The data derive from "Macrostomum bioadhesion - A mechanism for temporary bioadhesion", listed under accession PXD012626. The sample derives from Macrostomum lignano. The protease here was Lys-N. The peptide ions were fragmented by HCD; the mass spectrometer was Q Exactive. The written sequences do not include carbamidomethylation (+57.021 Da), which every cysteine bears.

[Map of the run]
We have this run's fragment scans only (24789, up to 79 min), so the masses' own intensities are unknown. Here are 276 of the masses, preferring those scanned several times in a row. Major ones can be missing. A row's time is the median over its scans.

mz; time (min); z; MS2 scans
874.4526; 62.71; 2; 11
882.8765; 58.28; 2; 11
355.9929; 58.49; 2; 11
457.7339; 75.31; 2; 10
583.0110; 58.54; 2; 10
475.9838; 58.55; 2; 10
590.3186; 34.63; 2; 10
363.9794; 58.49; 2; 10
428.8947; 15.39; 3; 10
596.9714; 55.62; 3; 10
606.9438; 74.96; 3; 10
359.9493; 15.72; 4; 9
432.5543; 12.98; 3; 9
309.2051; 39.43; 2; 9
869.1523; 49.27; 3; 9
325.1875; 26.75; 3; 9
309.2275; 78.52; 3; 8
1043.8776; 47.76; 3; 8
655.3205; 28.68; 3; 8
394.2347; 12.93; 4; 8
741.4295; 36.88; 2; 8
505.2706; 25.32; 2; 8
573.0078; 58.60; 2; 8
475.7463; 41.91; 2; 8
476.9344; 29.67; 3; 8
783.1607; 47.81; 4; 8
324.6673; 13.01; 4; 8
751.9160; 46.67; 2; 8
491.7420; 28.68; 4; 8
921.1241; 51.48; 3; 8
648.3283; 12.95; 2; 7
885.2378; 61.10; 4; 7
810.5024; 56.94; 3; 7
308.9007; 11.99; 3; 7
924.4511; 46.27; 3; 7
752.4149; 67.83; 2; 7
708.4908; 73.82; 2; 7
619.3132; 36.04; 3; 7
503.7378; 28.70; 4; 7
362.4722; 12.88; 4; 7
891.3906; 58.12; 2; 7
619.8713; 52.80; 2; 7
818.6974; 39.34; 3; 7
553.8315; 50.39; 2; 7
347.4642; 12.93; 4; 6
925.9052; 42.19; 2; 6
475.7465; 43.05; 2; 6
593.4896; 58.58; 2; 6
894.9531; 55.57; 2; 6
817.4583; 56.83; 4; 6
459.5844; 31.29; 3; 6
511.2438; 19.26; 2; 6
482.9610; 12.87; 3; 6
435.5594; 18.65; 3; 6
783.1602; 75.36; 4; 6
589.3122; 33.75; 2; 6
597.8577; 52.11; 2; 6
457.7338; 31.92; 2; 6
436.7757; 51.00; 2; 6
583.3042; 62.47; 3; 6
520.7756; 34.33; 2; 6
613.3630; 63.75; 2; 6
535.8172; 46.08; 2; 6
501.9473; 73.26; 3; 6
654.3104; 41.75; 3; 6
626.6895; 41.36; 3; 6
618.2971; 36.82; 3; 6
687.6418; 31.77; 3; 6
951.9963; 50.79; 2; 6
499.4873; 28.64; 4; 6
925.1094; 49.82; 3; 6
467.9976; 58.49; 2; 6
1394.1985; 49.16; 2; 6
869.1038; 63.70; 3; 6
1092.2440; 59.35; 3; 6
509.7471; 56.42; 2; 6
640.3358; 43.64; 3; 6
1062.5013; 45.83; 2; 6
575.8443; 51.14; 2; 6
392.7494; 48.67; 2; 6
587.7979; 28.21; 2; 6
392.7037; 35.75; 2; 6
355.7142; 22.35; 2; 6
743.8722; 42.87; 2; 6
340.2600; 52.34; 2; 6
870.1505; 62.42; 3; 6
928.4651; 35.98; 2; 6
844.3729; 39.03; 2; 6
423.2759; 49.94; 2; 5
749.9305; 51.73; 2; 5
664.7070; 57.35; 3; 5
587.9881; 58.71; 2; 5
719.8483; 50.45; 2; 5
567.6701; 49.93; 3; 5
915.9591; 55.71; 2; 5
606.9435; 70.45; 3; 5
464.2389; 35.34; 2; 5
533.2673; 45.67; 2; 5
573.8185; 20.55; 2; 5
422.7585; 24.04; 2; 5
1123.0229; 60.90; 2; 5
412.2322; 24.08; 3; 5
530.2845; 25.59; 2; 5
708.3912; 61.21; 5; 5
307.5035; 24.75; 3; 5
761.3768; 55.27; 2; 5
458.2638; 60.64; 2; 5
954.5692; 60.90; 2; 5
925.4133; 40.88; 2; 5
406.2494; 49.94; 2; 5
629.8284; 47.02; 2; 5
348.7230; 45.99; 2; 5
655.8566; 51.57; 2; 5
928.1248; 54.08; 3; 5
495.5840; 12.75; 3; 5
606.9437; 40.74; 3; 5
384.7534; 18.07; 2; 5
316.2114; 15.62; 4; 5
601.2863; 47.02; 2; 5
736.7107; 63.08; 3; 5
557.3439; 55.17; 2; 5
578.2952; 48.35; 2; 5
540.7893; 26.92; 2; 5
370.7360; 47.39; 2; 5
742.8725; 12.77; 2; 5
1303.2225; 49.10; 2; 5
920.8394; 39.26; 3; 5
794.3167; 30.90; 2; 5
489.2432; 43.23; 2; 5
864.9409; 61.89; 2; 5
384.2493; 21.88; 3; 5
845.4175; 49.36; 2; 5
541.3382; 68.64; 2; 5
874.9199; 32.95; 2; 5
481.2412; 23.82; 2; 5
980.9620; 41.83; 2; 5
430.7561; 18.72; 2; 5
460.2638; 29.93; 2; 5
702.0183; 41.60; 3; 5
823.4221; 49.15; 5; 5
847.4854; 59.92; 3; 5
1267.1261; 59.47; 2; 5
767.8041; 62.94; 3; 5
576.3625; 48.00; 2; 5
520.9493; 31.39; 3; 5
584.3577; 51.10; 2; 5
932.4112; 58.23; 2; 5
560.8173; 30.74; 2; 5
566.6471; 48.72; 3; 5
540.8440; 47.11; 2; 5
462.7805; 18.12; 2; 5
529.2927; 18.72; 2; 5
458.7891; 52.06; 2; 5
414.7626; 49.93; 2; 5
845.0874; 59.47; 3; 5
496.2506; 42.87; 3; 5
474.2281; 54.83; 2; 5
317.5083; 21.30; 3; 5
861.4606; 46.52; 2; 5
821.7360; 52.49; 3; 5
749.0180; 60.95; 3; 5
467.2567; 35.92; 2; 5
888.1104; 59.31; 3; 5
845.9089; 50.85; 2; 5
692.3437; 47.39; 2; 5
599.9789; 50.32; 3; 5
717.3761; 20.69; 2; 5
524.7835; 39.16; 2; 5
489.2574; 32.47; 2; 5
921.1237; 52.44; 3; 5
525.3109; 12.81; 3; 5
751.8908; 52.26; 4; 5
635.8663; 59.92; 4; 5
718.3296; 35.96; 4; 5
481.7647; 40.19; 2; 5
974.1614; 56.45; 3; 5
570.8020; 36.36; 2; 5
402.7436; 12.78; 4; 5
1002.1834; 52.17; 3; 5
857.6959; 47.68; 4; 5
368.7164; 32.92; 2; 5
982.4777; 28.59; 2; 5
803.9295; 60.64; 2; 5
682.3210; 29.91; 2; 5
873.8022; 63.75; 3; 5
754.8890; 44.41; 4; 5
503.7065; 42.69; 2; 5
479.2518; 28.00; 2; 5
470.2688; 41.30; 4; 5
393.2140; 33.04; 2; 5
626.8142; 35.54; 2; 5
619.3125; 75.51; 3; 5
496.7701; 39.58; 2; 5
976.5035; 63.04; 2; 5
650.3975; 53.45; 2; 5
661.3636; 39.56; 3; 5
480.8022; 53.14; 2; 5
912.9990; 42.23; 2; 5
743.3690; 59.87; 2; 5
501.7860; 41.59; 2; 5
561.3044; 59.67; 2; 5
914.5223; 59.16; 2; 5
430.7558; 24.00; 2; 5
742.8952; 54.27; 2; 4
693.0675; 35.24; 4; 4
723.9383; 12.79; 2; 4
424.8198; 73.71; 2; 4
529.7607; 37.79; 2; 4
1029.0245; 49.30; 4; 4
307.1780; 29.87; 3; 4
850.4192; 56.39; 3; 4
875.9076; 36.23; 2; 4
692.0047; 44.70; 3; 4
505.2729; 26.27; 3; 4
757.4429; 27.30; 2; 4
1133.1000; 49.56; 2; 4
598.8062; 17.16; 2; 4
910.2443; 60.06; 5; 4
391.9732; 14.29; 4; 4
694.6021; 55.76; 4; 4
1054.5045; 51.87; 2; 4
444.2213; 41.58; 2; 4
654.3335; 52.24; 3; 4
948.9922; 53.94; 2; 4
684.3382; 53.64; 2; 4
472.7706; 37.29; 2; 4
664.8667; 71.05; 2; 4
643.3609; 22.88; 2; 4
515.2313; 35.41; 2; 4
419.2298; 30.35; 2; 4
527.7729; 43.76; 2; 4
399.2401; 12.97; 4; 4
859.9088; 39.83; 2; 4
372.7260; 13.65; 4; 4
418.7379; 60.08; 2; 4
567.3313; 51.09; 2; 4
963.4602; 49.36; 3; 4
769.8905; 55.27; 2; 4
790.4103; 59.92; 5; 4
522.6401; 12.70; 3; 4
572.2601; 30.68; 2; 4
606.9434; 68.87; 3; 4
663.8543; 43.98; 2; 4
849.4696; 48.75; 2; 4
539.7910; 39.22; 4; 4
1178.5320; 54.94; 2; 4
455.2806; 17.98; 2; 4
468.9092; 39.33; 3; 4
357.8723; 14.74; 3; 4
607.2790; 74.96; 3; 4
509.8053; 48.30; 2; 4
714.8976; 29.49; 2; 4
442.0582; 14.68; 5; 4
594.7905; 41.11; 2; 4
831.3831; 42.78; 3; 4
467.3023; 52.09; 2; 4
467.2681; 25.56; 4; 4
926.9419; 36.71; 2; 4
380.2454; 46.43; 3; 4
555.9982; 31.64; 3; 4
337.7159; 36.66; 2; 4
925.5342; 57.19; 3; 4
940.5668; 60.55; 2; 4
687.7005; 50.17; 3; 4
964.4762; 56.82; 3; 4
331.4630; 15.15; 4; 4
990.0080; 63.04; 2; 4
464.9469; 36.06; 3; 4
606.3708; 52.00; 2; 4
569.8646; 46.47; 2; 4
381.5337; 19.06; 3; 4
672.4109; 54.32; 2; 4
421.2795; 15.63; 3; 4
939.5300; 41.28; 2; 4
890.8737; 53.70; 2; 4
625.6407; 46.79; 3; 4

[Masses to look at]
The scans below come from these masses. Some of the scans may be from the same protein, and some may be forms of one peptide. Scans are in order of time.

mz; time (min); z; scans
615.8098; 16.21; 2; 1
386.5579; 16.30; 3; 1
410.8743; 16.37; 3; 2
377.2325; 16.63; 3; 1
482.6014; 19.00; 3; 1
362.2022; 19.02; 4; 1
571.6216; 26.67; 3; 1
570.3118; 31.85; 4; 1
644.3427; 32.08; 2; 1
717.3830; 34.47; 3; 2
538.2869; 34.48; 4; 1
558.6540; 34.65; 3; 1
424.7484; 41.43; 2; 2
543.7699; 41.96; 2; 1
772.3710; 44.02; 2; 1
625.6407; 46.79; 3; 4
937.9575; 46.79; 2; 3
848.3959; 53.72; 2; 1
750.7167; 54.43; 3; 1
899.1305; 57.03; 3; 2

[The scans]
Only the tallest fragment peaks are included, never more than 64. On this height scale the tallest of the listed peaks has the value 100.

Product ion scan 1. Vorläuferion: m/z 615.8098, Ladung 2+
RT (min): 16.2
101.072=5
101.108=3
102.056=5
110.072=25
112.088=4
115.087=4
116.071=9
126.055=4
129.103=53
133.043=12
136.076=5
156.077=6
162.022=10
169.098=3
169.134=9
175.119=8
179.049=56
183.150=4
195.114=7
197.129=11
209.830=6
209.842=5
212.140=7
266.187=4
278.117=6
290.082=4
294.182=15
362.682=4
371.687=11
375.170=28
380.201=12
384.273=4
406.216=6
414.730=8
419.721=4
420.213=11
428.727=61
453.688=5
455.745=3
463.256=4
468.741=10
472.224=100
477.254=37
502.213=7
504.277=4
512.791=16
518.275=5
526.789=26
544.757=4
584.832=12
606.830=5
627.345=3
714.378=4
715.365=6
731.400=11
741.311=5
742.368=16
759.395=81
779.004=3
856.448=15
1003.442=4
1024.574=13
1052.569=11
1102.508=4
Assignments: 179.049 y1 +C, 278.117 y2 +V, 375.170 y3 +P, 472.224 y4 +P, 1003.442 y8, 1102.508 y9 +V, 384.273 b3 +KVR, 759.395 b6 +CTN, 380.201 b6²⁺, 856.448 b7 +P, 428.727 b7²⁺, 477.254 b8²⁺ +P, 1052.569 b9 +V, 526.789 b9²⁺, 627.345 b5-H2O, 742.368 b6-NH3, 371.687 b6-NH3²⁺, 419.721 b7-H2O²⁺, 420.213 b7-NH3²⁺, 468.741 b8-NH3²⁺, 518.275 b9-NH3²⁺, 101.108 a1, 731.400 a6, 1024.574 a9, 169.134 internal PV-CO, 195.114 internal PP, 197.129 internal PV, 294.182 internal PPV, 112.088 immonium R-NH3, 133.043 immonium C(cam)
Possible identities:
  KVRCTNPPVC, probability 0.99

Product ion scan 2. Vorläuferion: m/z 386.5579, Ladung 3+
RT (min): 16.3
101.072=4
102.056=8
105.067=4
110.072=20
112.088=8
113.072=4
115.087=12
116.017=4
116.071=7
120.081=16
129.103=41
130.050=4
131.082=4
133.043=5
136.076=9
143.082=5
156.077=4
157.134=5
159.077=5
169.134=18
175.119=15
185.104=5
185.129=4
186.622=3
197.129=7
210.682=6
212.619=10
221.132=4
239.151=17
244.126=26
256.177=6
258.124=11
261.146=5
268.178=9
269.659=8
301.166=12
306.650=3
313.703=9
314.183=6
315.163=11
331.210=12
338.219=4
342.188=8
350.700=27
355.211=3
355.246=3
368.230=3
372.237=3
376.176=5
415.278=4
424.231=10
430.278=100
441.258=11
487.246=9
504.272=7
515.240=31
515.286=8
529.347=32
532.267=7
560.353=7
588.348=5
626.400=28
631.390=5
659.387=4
Assignments: 331.210 y3 +RVG, 430.278 y4 +V, 529.347 y5 +V, 626.400 y6 +P, 313.703 y6²⁺, 515.286 y9²⁺ +RSC, 372.237 b3 +KRS, 186.622 b3²⁺, 532.267 b4 +C, 315.163 b5²⁺ +P, 314.183 y3-NH3, 268.178 b2-NH3, 355.211 b3-NH3, 515.240 b4-NH3, 258.124 b4-NH3²⁺, 306.650 b5-NH3²⁺, 504.272 a4, 355.246 internal VVR, 112.088 immonium R-NH3, 133.043 immonium C(cam)
Possible identities:
  KRSCPVVRVG, probability 0.99

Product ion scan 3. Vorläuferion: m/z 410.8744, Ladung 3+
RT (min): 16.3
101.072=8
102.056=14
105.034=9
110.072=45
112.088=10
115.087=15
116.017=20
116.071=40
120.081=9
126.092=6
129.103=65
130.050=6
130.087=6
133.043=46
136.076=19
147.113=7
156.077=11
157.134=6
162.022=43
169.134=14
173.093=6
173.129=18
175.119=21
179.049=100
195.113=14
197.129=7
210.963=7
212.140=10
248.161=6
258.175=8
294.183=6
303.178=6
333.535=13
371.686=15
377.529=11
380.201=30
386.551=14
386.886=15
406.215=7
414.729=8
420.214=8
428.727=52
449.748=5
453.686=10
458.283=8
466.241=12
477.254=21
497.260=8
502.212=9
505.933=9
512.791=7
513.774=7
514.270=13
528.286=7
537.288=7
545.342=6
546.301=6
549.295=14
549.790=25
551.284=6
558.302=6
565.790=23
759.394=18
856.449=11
Same neutral mass as scan 1, in a different charge state and at about the same time. Recurring here: scan 1's b6, b6²⁺, b7, b7²⁺, b8²⁺ and y1.
Assignments: 179.049 y1 +C, 759.394 b6, 380.201 b6²⁺, 856.449 b7 +P, 428.727 b7²⁺, 477.254 b8²⁺ +P, 371.686 b6-NH3²⁺, 420.214 b7-NH3²⁺, 294.183 internal PPV, 112.088 immonium R-NH3, 133.043 immonium C(cam)
Possible identities:
  KVRCTNPPVC, probability 0.90

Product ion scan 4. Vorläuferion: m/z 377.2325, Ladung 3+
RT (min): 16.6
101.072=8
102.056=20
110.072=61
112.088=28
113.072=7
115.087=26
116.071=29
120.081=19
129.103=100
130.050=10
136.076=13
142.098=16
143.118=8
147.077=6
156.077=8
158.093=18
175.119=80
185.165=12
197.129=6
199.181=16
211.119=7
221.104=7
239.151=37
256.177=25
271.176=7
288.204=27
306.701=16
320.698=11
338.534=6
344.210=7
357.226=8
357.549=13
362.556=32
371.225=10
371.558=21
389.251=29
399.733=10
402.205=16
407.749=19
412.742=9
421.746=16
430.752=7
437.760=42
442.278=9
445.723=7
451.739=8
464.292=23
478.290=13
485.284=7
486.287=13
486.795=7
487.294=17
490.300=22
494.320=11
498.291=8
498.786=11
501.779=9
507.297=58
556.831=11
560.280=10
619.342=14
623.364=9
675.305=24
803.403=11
Assignments: 175.119 y1 +R, 288.204 y2 +L, 389.251 y3 +T, 490.300 y4 +T, 619.342 y5 +E, 437.760 y7²⁺ +VR, 344.210 y8³⁺ +R, 256.177 b2 +VR, 320.698 b5²⁺ +VRE, 371.225 b6²⁺ +T, 421.746 b7²⁺ +T, 478.290 b8²⁺ +L, 158.093 y1-NH3, 271.176 y2-NH3, 507.297 y8-NH3²⁺, 239.151 b2-NH3, 494.320 b4-NH3, 623.364 b5-NH3, 412.742 b7-H2O²⁺, 371.558 parent-NH3³⁺, 102.056 immonium E, 112.088 immonium R-NH3
Possible identities:
  VRVRETTLR, probability 0.99

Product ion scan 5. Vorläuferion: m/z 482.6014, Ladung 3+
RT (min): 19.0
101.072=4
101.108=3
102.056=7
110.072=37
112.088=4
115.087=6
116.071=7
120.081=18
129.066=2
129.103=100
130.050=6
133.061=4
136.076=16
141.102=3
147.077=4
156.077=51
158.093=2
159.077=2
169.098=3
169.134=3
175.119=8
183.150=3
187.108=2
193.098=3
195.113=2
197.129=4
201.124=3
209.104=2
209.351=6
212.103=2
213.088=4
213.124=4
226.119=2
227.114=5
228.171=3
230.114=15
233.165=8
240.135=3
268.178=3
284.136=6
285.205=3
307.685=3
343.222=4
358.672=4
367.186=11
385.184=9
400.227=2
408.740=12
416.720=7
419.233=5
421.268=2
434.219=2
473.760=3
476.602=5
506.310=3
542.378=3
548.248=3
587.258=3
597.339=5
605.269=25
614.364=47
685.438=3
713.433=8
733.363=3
Assignments: 156.077 y1 +H, 227.114 y2 +A, 284.136 y3 +G, 385.184 y4 +T, 193.098 y4²⁺, 548.248 y5 +Y, 605.269 y6 +G, 733.363 y7 +K, 367.186 y7²⁺, 416.720 y8²⁺ +V, 285.205 b2 +KR, 614.364 b5 +LTD, 307.685 b5²⁺, 713.433 b6 +V, 421.268 b7²⁺ +K, 209.104 y2-H2O, 587.258 y6-H2O, 358.672 y7-NH3²⁺, 268.178 b2-NH3, 597.339 b5-NH3, 101.108 a1, 685.438 a6, 476.602 parent-H2O³⁺, 101.072 internal GA-CO, 129.066 internal GA, 159.077 internal TG, 212.103 internal TGA-H2O, 228.171 internal VK, 230.114 internal TGA, 110.072 immonium H, 112.088 immonium R-NH3, 136.076 immonium Y
Possible identities:
  KRLTDVKGYTGAH, probability 0.99

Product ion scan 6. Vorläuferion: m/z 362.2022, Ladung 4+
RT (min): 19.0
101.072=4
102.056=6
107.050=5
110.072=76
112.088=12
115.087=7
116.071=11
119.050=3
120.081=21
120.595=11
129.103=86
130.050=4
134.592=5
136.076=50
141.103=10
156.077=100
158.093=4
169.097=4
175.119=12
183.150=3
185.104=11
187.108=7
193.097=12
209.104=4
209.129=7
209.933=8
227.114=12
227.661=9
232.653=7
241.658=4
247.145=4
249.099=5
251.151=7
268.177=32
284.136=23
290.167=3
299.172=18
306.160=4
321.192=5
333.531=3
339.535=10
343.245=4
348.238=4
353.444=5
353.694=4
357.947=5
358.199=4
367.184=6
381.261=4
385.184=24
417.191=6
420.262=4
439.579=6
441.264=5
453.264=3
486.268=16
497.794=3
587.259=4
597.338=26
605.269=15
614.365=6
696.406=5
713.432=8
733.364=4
Same neutral mass as scan 5, in a different charge state and at about the same time. The peaks in common include scan 5's y1, y2, y3, y4, y4²⁺, y6, y7 and y7²⁺.
Assignments: 156.077 y1 +H, 227.114 y2 +A, 284.136 y3 +G, 385.184 y4 +T, 193.097 y4²⁺, 605.269 y6 +GY, 733.364 y7 +K, 367.184 y7²⁺, 614.365 b5, 713.432 b6 +V, 209.104 y2-H2O, 587.259 y6-H2O, 268.177 b2-NH3, 134.592 b2-NH3²⁺, 381.261 b3-NH3, 241.658 b4-NH3²⁺, 597.338 b5-NH3, 299.172 b5-NH3²⁺, 696.406 b6-NH3, 441.264 b8-NH3²⁺, 357.947 parent-NH3⁴⁺, 486.268 internal RLTD, 110.072 immonium H, 112.088 immonium R-NH3, 136.076 immonium Y, 358.199 parent-NH3⁴⁺ isotope
Possible identities:
  KRLTDVKGYTGAH, probability 0.99

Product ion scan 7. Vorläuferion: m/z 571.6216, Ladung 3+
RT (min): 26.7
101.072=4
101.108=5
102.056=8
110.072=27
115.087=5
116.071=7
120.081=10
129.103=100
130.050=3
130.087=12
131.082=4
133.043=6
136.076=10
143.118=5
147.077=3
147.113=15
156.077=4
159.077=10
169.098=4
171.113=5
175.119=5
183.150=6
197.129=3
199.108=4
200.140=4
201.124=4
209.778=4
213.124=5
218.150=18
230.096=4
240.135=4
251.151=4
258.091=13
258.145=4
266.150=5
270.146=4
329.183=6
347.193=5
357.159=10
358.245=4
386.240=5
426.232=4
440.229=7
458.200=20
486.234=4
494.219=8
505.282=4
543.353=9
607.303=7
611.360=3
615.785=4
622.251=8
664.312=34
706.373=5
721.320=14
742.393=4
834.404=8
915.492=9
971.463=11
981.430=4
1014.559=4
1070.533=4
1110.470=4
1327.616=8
Assignments: 147.113 y1 +K, 218.150 y2 +A, 347.193 y3 +E, 622.251 y5 +CD, 721.320 y6 +V, 834.404 y7 +I, 971.463 y8 +H, 486.234 y8²⁺, 1070.533 y9 +V, 615.785 y10²⁺ +C, 1327.616 y11 +P, 664.312 y11²⁺, 386.240 b4, 742.393 b7 +PCV, 440.229 b8²⁺ +H, 129.103 y1-H2O, 130.087 y1-NH3, 200.140 y2-H2O, 201.124 y2-NH3, 329.183 y3-H2O, 199.108 b2-NH3, 270.146 b3-NH3, 101.108 a1, 358.245 a4, 240.135 internal SAV-H2O, 258.145 internal SAV, 357.159 internal VPC, 494.219 internal PCVH, 607.303 internal PCVHI, 706.373 internal PCVHIV, 102.056 immonium E, 110.072 immonium H, 133.043 immonium C(cam)
Possible identities:
  KSAVPCVHIVCDEAK, probability 0.99

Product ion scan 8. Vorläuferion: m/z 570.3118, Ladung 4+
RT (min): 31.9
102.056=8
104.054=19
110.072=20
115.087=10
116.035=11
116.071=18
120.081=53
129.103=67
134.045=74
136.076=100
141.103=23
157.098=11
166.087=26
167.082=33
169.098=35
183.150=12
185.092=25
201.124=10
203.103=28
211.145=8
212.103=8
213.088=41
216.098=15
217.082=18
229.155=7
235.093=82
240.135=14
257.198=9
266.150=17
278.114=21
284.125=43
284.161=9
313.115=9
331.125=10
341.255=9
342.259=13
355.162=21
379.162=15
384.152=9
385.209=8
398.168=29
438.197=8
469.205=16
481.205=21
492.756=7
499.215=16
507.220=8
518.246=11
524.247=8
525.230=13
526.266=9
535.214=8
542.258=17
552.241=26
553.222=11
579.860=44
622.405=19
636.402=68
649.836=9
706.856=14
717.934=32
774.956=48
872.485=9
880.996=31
Assignments: 134.045 y1 +D, 235.093 y2 +T, 518.246 y5 +PSV, 257.198 b2 +KK, 129.103 b2²⁺, 579.860 b11²⁺, 636.402 b12²⁺ +I, 717.934 b13²⁺ +Y, 774.956 b14²⁺ +N, 880.996 b16²⁺ +PD, 116.035 y1-H2O, 217.082 y2-H2O, 872.485 b16-NH3²⁺, 157.098 internal VG, 167.082 internal PS-H2O, 185.092 internal PS, 201.124 internal VT, 212.103 internal NP, 213.088 internal PD, 266.150 internal PSV-H2O, 278.114 internal YN, 284.161 internal PSV, 385.209 internal PSVT, 120.081 immonium F, 136.076 immonium Y
Possible identities:
  KKKGARFVSVGIYNPDPSVTD, probability 0.90

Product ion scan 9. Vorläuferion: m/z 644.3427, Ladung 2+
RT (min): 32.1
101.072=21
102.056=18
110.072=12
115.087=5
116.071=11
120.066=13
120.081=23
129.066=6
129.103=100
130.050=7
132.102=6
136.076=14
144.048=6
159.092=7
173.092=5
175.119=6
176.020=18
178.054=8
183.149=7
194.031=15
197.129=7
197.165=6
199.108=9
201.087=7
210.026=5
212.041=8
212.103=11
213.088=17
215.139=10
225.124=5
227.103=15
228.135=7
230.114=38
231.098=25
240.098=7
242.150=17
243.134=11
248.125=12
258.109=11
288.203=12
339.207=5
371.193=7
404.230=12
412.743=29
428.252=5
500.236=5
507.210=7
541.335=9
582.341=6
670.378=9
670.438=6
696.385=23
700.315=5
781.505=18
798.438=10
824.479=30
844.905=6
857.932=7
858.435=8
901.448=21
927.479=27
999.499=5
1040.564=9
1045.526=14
Assignments: 120.066 y1 +T, 248.125 y2 +Q, 428.252 b4, 541.335 b5 +L, 670.378 b6 +E, 798.438 b7 +Q, 927.479 b8 +E, 1040.564 b9 +I, 102.056 y1-H2O, 230.114 y2-H2O, 231.098 y2-NH3, 371.193 internal LEQ, 500.236 internal ELEQ, 101.072 immonium Q
Possible identities:
  KVAELEQEIQT, probability 0.99

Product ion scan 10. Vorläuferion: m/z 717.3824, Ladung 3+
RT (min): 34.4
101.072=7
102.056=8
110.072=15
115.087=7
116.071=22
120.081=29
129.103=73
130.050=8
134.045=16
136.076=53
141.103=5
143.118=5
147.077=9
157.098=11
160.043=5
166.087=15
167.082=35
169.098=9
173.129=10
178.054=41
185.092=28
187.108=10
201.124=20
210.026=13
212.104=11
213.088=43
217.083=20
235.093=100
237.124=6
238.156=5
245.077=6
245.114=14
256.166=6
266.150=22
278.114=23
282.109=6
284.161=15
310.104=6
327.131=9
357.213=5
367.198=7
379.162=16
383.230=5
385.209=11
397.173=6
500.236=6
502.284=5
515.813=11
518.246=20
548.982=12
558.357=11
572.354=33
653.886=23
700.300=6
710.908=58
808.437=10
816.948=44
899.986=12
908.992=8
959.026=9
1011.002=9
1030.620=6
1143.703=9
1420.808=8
Against scan 8, the neutral mass is about 128.09 Da lighter. Shared peaks include that scan's b2²⁺, y1, y2 and y5. Shifted by that mass, divided by the ion's charge: that scan's b11²⁺ to 515.813 (b10²⁺ here), b12²⁺ to 572.354 (b11²⁺ here), b13²⁺ to 653.886 (b12²⁺ here), b14²⁺ to 710.908 (b13²⁺ here), b16²⁺ to 816.948 (b15²⁺ here).
Assignments: 134.045 y1 +D, 235.093 y2 +T, 518.246 y5 +PSV, 129.103 b2²⁺ +KK, 1030.620 b10, 515.813 b10²⁺, 1143.703 b11 +I, 572.354 b11²⁺, 653.886 b12²⁺ +Y, 1420.808 b13 +N, 710.908 b13²⁺, 816.948 b15²⁺ +PD, 908.992 b17²⁺ +PS, 217.083 y2-H2O, 500.236 y5-H2O, 808.437 b15-NH3²⁺, 899.986 b17-H2O²⁺, 157.098 internal VG, 167.082 internal PS-H2O, 169.098 internal VS-H2O, 173.129 internal VT-CO, 185.092 internal PS, 187.108 internal VS, 201.124 internal VT, 212.104 internal NP, 213.088 internal PD, 266.150 internal PSV-H2O, 278.114 internal YN, 284.161 internal PSV, 327.131 internal NPD, 357.213 internal SVGI, 385.209 internal PSVT, 397.173 internal PDPS, 120.081 immonium F, 136.076 immonium Y
Possible identities:
  KKGARFVSVGIYNPDPSVTD, probability 0.90

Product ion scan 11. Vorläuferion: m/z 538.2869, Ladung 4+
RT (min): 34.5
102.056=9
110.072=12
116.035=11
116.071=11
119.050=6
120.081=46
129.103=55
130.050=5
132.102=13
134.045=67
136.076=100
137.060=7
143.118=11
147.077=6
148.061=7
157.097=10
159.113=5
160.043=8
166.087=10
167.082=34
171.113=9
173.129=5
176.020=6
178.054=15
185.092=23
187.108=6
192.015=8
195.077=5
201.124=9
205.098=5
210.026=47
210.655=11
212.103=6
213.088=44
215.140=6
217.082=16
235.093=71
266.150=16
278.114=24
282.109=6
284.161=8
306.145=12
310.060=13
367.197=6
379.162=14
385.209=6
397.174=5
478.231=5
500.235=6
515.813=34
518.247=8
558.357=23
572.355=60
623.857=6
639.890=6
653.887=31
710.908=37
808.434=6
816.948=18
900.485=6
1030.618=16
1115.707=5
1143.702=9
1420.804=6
The same neutral mass as scan 10, at another charge and at about the same time. Shared peaks include scan 10's b11²⁺, b12²⁺, b13, b13²⁺, b15²⁺, y1, y2 and y5.
Assignments: 134.045 y1 +D, 235.093 y2 +T, 518.247 y5 +PSV, 129.103 b2²⁺ +KK, 1030.618 b10, 515.813 b10²⁺, 1143.702 b11 +I, 572.355 b11²⁺, 653.887 b12²⁺ +Y, 1420.804 b13 +N, 710.908 b13²⁺, 816.948 b15²⁺ +PD, 116.035 y1-H2O, 217.082 y2-H2O, 500.235 y5-H2O, 808.434 b15-NH3²⁺, 900.485 b17-NH3²⁺, 1115.707 a11, 143.118 internal GI-CO, 157.097 internal VG, 159.113 internal VS-CO, 167.082 internal PS-H2O, 171.113 internal GI, 173.129 internal VT-CO, 185.092 internal PS, 187.108 internal VS, 201.124 internal VT, 212.103 internal NP, 213.088 internal PD, 266.150 internal PSV-H2O, 278.114 internal YN, 284.161 internal PSV, 385.209 internal PSVT, 397.174 internal PDPS, 120.081 immonium F, 136.076 immonium Y
Possible identities:
  KKGARFVSVGIYNPDPSVTD, probability 0.90

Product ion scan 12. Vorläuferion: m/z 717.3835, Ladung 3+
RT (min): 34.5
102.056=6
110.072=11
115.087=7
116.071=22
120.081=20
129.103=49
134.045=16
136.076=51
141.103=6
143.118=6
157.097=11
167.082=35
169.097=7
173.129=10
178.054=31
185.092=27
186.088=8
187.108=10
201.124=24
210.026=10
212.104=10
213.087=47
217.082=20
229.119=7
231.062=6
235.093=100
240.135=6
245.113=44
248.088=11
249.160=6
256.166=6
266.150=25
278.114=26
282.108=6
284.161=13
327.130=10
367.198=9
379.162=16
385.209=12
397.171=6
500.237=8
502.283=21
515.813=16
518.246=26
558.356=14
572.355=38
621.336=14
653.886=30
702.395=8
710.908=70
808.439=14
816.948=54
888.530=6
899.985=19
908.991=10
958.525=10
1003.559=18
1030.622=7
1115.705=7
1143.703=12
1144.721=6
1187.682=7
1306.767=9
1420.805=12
Same precursor as scan 10 and at about the same time. Shared peaks include that scan's b12²⁺, b13, b13²⁺, b15²⁺, b17²⁺, y1, y2 and y5.
Assignments: 134.045 y1 +D, 235.093 y2 +T, 518.246 y5 +PSV, 129.103 b2²⁺ +KK, 1030.622 b10, 515.813 b10²⁺, 1143.703 b11 +I, 572.355 b11²⁺, 1306.767 b12 +Y, 653.886 b12²⁺, 1420.805 b13 +N, 710.908 b13²⁺, 816.948 b15²⁺ +PD, 908.991 b17²⁺ +PS, 958.525 b18²⁺ +V, 217.082 y2-H2O, 500.237 y5-H2O, 702.395 b13-NH3²⁺, 808.439 b15-NH3²⁺, 899.985 b17-H2O²⁺, 1115.705 a11, 157.097 internal VG, 167.082 internal PS-H2O, 169.097 internal VS-H2O, 173.129 internal VT-CO, 185.092 internal PS, 187.108 internal VS, 201.124 internal VT, 212.104 internal NP, 213.087 internal PD, 266.150 internal PSV-H2O, 278.114 internal YN, 284.161 internal PSV, 327.130 internal NPD, 385.209 internal PSVT, 397.171 internal PDPS, 120.081 immonium F, 136.076 immonium Y
Possible identities:
  KKGARFVSVGIYNPDPSVTD, probability 0.90

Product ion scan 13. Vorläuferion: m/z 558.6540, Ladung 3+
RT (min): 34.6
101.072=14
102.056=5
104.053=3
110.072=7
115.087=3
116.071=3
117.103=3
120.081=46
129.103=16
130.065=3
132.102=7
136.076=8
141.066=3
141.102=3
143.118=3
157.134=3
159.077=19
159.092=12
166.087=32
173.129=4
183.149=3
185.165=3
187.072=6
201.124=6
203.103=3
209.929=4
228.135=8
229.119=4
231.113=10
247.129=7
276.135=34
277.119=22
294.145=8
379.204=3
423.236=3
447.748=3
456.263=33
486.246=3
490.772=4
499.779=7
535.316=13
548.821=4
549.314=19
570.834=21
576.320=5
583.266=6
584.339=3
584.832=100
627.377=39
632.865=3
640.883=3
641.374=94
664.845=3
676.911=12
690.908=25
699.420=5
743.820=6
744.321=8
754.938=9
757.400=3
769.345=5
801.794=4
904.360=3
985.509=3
Assignments: 166.087 y1 +F, 294.145 y2 +Q, 456.263 b8²⁺, 499.779 b9²⁺ +S, 549.314 b10²⁺ +V, 584.832 b11²⁺ +A, 641.374 b12²⁺ +L, 690.908 b13²⁺ +V, 754.938 b14²⁺ +Q, 276.135 y2-H2O, 277.119 y2-NH3, 447.748 b8-NH3²⁺, 490.772 b9-H2O²⁺, 576.320 b11-NH3²⁺, 632.865 b12-NH3²⁺, 159.077 internal AD-CO, 187.072 internal AD, 228.135 internal VQ, 101.072 immonium Q, 120.081 immonium F
Possible identities:
  KRVRNAADSVALVQF, probability 0.99

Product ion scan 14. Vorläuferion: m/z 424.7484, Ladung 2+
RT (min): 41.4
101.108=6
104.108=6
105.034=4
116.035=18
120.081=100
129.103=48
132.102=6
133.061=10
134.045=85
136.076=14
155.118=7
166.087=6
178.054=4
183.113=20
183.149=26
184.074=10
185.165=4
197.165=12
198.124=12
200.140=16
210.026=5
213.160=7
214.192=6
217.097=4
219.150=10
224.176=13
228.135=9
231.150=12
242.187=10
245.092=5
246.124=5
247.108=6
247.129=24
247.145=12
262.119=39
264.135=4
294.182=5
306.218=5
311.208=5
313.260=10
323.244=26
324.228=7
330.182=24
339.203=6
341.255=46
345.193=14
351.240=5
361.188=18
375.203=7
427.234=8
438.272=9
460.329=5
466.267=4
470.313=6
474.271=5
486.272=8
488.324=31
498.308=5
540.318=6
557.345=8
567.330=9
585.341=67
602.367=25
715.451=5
Assignments: 134.045 y1 +D, 247.129 y2 +L, 242.187 b2 +KL, 341.255 b3 +V, 488.324 b4 +F, 602.367 b5 +N, 715.451 b6 +L, 116.035 y1-H2O, 224.176 b2-H2O, 323.244 b3-H2O, 324.228 b3-NH3, 470.313 b4-H2O, 585.341 b5-NH3, 101.108 a1, 214.192 a2, 313.260 a3, 460.329 a4, 185.165 internal LV-CO, 200.140 internal NL-CO, 213.160 internal LV, 219.150 internal VF-CO, 228.135 internal NL, 247.145 internal VF, 262.119 internal FN, 361.188 internal VFN, 375.203 internal FNL, 474.271 internal LVFN, 120.081 immonium F
Possible identities:
  KLVFNLD, probability 0.99

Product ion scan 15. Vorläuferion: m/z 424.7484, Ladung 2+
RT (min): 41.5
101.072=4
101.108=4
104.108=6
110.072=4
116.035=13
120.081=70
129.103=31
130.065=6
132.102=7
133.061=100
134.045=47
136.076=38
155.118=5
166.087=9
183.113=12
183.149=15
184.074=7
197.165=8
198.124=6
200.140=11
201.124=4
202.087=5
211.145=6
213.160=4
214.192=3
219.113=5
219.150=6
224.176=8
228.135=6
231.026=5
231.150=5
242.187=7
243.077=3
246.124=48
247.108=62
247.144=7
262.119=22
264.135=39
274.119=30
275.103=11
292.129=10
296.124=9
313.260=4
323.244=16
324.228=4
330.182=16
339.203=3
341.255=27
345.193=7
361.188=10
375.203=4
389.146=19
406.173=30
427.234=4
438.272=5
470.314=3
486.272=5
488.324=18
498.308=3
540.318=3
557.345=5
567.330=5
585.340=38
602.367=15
Same precursor as scan 14 and at about the same time. The peaks in common include that scan's b2, b3, b4, b5 and y1.
Assignments: 134.045 y1 +D, 242.187 b2 +KL, 341.255 b3 +V, 488.324 b4 +F, 602.367 b5 +N, 116.035 y1-H2O, 224.176 b2-H2O, 323.244 b3-H2O, 324.228 b3-NH3, 470.314 b4-H2O, 585.340 b5-NH3, 101.108 a1, 214.192 a2, 313.260 a3, 361.188 internal VFN, 375.203 internal FNL, 120.081 immonium F
Possible identities:
  KLVFNLD, probability 0.99

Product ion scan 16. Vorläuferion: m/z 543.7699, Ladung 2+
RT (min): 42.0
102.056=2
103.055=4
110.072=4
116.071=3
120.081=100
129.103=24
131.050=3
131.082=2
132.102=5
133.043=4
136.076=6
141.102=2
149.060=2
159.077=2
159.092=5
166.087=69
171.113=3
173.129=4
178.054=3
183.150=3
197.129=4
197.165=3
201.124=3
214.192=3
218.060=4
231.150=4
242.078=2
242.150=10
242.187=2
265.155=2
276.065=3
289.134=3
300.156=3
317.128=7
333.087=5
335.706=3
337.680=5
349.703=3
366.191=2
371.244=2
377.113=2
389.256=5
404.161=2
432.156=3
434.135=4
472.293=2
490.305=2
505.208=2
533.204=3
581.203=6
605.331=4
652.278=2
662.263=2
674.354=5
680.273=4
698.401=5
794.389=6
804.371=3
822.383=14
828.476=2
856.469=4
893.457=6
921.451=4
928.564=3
Assignments: 166.087 y1 +F, 265.155 y2 +V, 242.187 b2 +KI, 389.256 b3 +F, 490.305 b4 +T, 605.331 b5 +D, 822.383 b7 +CG, 921.451 b8 +V, 680.273 y6-H2O, 371.244 b3-H2O, 472.293 b4-H2O, 804.371 b7-H2O, 214.192 a2, 794.389 a7, 893.457 a8, 218.060 internal CG, 276.065 internal DC, 317.128 internal CGV, 333.087 internal DCG, 377.113 internal TDC, 432.156 internal DCGV, 434.135 internal TDCG, 120.081 immonium F, 133.043 immonium C(cam)
Possible identities:
  KIFTDCGVF, probability 0.99

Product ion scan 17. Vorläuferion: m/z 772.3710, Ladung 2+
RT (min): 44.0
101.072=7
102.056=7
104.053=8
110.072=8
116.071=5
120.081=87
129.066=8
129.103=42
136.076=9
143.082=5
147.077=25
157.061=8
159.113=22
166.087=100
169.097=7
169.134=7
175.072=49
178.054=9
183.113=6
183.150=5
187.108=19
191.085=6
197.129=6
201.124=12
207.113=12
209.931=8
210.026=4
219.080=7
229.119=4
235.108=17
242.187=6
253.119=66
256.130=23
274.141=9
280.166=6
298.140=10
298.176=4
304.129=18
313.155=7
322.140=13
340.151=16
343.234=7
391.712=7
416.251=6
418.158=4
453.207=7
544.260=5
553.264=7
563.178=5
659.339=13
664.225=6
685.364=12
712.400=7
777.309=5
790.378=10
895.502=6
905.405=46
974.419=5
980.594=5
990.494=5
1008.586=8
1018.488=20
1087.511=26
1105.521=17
Assignments: 166.087 y1 +F, 253.119 y2 +S, 340.151 y3 +S, 242.187 b2 +KL, 343.234 b3 +T, 659.339 b6 +SND, 790.378 b7 +M, 905.405 b8 +D, 453.207 b8²⁺, 1018.488 b9 +I, 1105.521 b10 +S, 553.264 b10²⁺, 235.108 y2-H2O, 322.140 y3-H2O, 1087.511 b10-H2O, 544.260 b10-H2O²⁺, 990.494 a9, 147.077 internal SS-CO, 157.061 internal SS-H2O, 159.113 internal SV-CO, 169.097 internal SV-H2O, 175.072 internal SS, 183.113 internal IS-H2O, 187.108 internal SV, 201.124 internal IS, 229.119 internal DI, 256.130 internal SVS-H2O, 274.141 internal SVS, 418.158 internal TSND, 104.053 immonium M, 120.081 immonium F
Possible identities:
  KLTSNDMDISVSSF, probability 0.99

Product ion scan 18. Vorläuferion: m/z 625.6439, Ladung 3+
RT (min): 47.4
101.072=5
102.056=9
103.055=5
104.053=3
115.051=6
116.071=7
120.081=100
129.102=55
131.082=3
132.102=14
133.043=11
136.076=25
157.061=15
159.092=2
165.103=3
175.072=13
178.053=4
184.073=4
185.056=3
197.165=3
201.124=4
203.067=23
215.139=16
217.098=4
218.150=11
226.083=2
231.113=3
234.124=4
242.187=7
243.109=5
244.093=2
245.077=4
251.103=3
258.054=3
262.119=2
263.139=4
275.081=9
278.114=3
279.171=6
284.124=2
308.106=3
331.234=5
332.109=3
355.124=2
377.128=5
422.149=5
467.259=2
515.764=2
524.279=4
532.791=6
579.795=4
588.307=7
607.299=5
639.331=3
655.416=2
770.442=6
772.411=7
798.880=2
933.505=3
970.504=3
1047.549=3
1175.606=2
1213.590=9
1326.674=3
Assignments: 132.102 y1 +L, 279.171 y2 +F, 242.187 b2 +KI, 655.416 b6, 770.442 b7 +D, 933.505 b8 +Y, 467.259 b8²⁺, 1047.549 b9 +N, 524.279 b9²⁺, 1175.606 b10 +Q, 588.307 b10²⁺, 798.880 b13²⁺ +FCN, 515.764 b9-NH3²⁺, 579.795 b10-NH3²⁺, 422.149 internal FCN, 101.072 immonium Q, 120.081 immonium F, 133.043 immonium C(cam), 136.076 immonium Y
Possible identities:
  KIKGDLDYNQFCNFL, probability 0.99

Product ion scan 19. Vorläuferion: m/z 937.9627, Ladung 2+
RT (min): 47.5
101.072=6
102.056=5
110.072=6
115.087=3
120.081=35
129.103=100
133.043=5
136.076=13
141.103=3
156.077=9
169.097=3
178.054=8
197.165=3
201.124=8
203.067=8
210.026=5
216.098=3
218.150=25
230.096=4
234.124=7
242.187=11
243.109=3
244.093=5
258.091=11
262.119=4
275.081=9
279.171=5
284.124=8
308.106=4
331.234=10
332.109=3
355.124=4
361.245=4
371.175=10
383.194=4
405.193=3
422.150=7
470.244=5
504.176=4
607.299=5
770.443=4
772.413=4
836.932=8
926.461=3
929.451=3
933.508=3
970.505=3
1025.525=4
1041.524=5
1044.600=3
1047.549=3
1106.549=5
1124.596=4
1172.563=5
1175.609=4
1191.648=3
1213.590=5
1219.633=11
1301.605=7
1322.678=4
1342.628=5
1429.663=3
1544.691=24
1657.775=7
Same neutral mass as scan 18, in a different charge state and at about the same time. The peaks in common include that scan's b2, b7, b8, b9, b10 and y2.
Assignments: 279.171 y2 +FL, 242.187 b2 +KI, 770.443 b7, 933.508 b8 +Y, 1047.549 b9 +N, 1175.609 b10 +Q, 1322.678 b11 +F, 929.451 parent-NH3²⁺, 101.072 immonium Q, 120.081 immonium F, 133.043 immonium C(cam), 136.076 immonium Y
Possible identities:
  KIKGDLDYNQFCNFL, probability 0.99

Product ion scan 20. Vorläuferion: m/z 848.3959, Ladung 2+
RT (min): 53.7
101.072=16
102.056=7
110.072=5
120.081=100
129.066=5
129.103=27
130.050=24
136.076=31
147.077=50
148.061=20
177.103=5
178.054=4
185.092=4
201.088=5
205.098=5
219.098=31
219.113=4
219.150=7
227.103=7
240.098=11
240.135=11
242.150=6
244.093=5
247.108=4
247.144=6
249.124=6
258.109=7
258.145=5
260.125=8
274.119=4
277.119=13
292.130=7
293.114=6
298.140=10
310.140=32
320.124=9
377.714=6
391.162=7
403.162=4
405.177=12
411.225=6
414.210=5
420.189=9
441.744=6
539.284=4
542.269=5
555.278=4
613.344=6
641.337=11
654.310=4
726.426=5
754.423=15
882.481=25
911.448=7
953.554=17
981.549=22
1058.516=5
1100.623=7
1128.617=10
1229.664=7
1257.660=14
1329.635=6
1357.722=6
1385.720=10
Assignments: 148.061 y1 +E, 219.098 y2 +A, 258.145 b2 +KE, 555.278 b5 +PEA, 911.448 b8 +LQD, 1058.516 b9 +F, 1329.635 b12 +VDG, 130.050 y1-H2O, 201.088 y2-H2O, 405.177 y4-H2O, 240.135 b2-H2O, 298.140 internal PEA, 320.124 internal DGF, 391.162 internal QDF, 411.225 internal PEAL, 539.284 internal PEALQ, 654.310 internal PEALQD, 101.072 immonium Q, 102.056 immonium E, 120.081 immonium F
Possible identities:
  KEPEALQDFVDGFAE with an M+1 precursor, probability 0.90

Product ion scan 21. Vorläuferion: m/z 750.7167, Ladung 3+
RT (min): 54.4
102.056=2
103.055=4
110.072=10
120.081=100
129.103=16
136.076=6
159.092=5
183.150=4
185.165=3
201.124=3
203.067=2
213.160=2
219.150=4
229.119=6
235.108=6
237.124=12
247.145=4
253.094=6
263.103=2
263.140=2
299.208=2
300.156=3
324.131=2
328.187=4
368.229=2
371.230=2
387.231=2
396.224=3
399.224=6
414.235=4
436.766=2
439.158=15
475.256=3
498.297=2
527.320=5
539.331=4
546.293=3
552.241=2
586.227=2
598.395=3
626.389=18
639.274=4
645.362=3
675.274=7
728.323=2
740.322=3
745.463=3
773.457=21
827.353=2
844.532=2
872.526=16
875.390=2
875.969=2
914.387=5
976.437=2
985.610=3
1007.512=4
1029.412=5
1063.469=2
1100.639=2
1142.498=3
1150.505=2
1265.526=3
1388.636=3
Assignments: 237.124 y2 +FA, 675.274 y6, 875.390 y8 +SI, 976.437 y9 +T, 1063.469 y10 +S, 1150.505 y11 +S, 1265.526 y12 +D, 299.208 b3 +KVA, 414.235 b4 +D, 527.320 b5 +L, 626.389 b6 +V, 773.457 b7 +F, 387.231 b7²⁺, 872.526 b8 +V, 436.766 b8²⁺, 985.610 b9 +L, 1100.639 b10 +D, 1007.512 b19²⁺, 396.224 b4-H2O, 598.395 a6, 745.463 a7, 844.532 a8, 185.165 internal LV-CO, 201.124 internal SI, 203.067 internal DS, 213.160 internal LV, 219.150 internal VF-CO, 229.119 internal DL, 235.108 internal DF-CO, 247.145 internal VF, 253.094 internal HD, 263.103 internal DF, 300.156 internal ADL, 324.131 internal HDA, 328.187 internal DLV, 399.224 internal VADL, 439.158 internal HDAD, 475.256 internal DLVF, 110.072 immonium H, 120.081 immonium F
Possible identities:
  KVADLVFVLDSSTSIHDADFA, probability 0.99

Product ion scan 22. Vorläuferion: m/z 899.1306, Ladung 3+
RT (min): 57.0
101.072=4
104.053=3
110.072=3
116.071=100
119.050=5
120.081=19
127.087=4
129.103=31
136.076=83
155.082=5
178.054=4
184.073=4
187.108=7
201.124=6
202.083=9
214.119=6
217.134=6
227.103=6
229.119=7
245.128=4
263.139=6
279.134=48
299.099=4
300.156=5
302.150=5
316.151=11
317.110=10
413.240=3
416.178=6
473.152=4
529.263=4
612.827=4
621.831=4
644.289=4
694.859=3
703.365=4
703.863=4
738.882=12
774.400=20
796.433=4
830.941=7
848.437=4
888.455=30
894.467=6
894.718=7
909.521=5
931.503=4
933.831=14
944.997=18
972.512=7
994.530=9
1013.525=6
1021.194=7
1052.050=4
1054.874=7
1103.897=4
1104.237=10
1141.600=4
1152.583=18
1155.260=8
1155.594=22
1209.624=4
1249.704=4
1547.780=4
Assignments: 116.071 y1 +P, 279.134 y2 +Y, 796.433 b7, 909.521 b8 +I, 1141.600 b10 +TM, 621.831 b11²⁺ +T, 703.365 b12²⁺ +Y, 738.882 b13²⁺ +A, 1547.780 b14 +A, 774.400 b14²⁺, 830.941 b15²⁺ +I, 888.455 b16²⁺ +D, 944.997 b17²⁺ +L, 994.530 b18²⁺ +V, 1152.583 b21²⁺ +NSD, 612.827 b11-H2O²⁺, 184.073 internal NS-H2O, 201.124 internal ID-CO, 202.083 internal NS, 214.119 internal VN, 229.119 internal ID, 299.099 internal NSD-H2O, 300.156 internal EGI, 316.151 internal SDI, 317.110 internal NSD, 413.240 internal AIDL, 416.178 internal VNSD, 104.053 immonium M, 136.076 immonium Y, 703.863 b12²⁺ isotope
Possible identities:
  KLPRDEGITMTYAAIDLVNSDIYP, probability 0.99

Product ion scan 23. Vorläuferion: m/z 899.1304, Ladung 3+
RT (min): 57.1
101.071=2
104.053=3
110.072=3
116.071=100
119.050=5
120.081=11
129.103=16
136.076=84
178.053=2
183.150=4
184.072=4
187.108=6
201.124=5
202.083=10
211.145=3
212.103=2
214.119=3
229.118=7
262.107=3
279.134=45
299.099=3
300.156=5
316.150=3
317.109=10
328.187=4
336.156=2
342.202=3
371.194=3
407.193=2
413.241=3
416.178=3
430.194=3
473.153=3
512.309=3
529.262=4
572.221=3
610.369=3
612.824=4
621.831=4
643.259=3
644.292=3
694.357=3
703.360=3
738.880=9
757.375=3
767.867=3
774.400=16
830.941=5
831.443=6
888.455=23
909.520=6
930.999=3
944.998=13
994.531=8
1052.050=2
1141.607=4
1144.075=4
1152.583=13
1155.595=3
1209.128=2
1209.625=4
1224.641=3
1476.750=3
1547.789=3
The same precursor as scan 22 and at about the same time. The peaks in common include that scan's b14²⁺, b15²⁺, b16²⁺, b17²⁺, b18²⁺, b21²⁺, y1 and y2.
Assignments: 116.071 y1 +P, 279.134 y2 +Y, 610.369 b5, 909.520 b8 +EGI, 1141.607 b10 +TM, 621.831 b11²⁺ +T, 703.360 b12²⁺ +Y, 1476.750 b13 +A, 738.880 b13²⁺, 1547.789 b14 +A, 774.400 b14²⁺, 830.941 b15²⁺ +I, 888.455 b16²⁺ +D, 944.998 b17²⁺ +L, 994.531 b18²⁺ +V, 1152.583 b21²⁺ +NSD, 1209.128 b22²⁺ +I, 1224.641 b11-H2O, 612.824 b11-H2O²⁺, 694.357 b12-H2O²⁺, 1144.075 b21-NH3²⁺, 183.150 internal LP-CO, 184.072 internal NS-H2O, 201.124 internal ID-CO, 202.083 internal NS, 211.145 internal LP, 214.119 internal VN, 229.118 internal ID, 299.099 internal NSD-H2O, 300.156 internal EGI, 316.150 internal SDI, 317.109 internal NSD, 328.187 internal DLV, 336.156 internal TYA, 342.202 internal IDL, 371.194 internal AAID, 407.193 internal TYAA, 413.241 internal AIDL, 416.178 internal VNSD, 430.194 internal NSDI, 104.053 immonium M, 136.076 immonium Y, 831.443 b15²⁺ isotope, 1209.625 b22²⁺ isotope
Possible identities:
  KLPRDEGITMTYAAIDLVNSDIYP, probability 0.99

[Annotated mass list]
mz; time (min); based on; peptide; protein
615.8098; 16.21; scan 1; KVRCTNPPVC; VWFA domain-containing protein (A0A1I8JFZ9)
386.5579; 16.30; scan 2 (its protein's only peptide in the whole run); KRSCPVVRVG; Uncharacterized protein (A0A267EIS8) (rests on one peptide)
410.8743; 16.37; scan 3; KVRCTNPPVC; VWFA domain-containing protein (A0A1I8JFZ9)
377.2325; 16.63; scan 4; VRVRETTLR; Cilia- and flagella-associated protein 58 central coiled coil domain-containing protein (A0A267EEZ2)
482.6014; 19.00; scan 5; KRLTDVKGYTGAH; ADF-H domain-containing protein (A0A1I8FKB1)
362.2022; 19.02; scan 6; KRLTDVKGYTGAH; ADF-H domain-containing protein (A0A1I8FKB1)
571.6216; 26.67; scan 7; KSAVPCVHIVCDEAK; a variant or close relative of VWFA domain-containing protein (A0A1I8JFZ9)
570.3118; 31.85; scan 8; KKKGARFVSVGIYNPDPSVTD; VWFA domain-containing protein (A0A1I8JFZ9)
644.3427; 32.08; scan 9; KVAELEQEIQT; Cilia- and flagella-associated protein 58 central coiled coil domain-containing protein (A0A267EEZ2)
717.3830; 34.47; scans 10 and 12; KKGARFVSVGIYNPDPSVTD; VWFA domain-containing protein (A0A1I8JFZ9)
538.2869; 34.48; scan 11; KKGARFVSVGIYNPDPSVTD; VWFA domain-containing protein (A0A1I8JFZ9)
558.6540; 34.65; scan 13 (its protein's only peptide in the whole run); KRVRNAADSVALVQF; Thioredoxin domain-containing protein (A0A267E7M0) (rests on one peptide)
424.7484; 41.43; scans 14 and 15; KLVFNLD; VWFA domain-containing protein (A0A1I8JFZ9)
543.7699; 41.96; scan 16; KIFTDCGVF; ADF-H domain-containing protein (A0A1I8FKB1)
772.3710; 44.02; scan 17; KLTSNDMDISVSSF; ADF-H domain-containing protein (A0A1I8FKB1)
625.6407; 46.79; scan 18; KIKGDLDYNQFCNFL; ADF-H domain-containing protein (A0A1I8FKB1)
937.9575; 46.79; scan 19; KIKGDLDYNQFCNFL; ADF-H domain-containing protein (A0A1I8FKB1)
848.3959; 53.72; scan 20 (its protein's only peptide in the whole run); KEPEALQDFVDGFAE with an M+1 precursor; Thioredoxin domain-containing protein (A0A267E7M0) (rests on one peptide)
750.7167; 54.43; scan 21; KVADLVFVLDSSTSIHDADFA; VWFA domain-containing protein (A0A1I8JFZ9)
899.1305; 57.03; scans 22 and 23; KLPRDEGITMTYAAIDLVNSDIYP; VWFA domain-containing protein (A0A1I8JFZ9)

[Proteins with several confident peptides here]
- Scans 1, 3, 7, 8, 10, 11, 12, 14, 15, 21, 22 and 23: 7 peptides of VWFA domain-containing protein (A0A1I8JFZ9) or of its close relatives.
- Scans 4 and 9: 2 peptides of Cilia- and flagella-associated protein 58 central coiled coil domain-containing protein (BOX15_Mlig023212g1, A0A267EEZ2). These scans cover residues 199-209 and 330-338 of its 890 residues.
- Scans 5, 6, 16, 17, 18 and 19: 4 peptides of ADF-H domain-containing protein (A0A1I8FKB1). These scans cover residues 29-37, 41-54, 59-73 and 120-132 of its 309 residues.
- Scans 13 and 20: 2 peptides of Thioredoxin domain-containing protein (BOX15_Mlig016216g1, A0A267E7M0). These scans cover residues 105-119 and 185-199 of its 203 residues.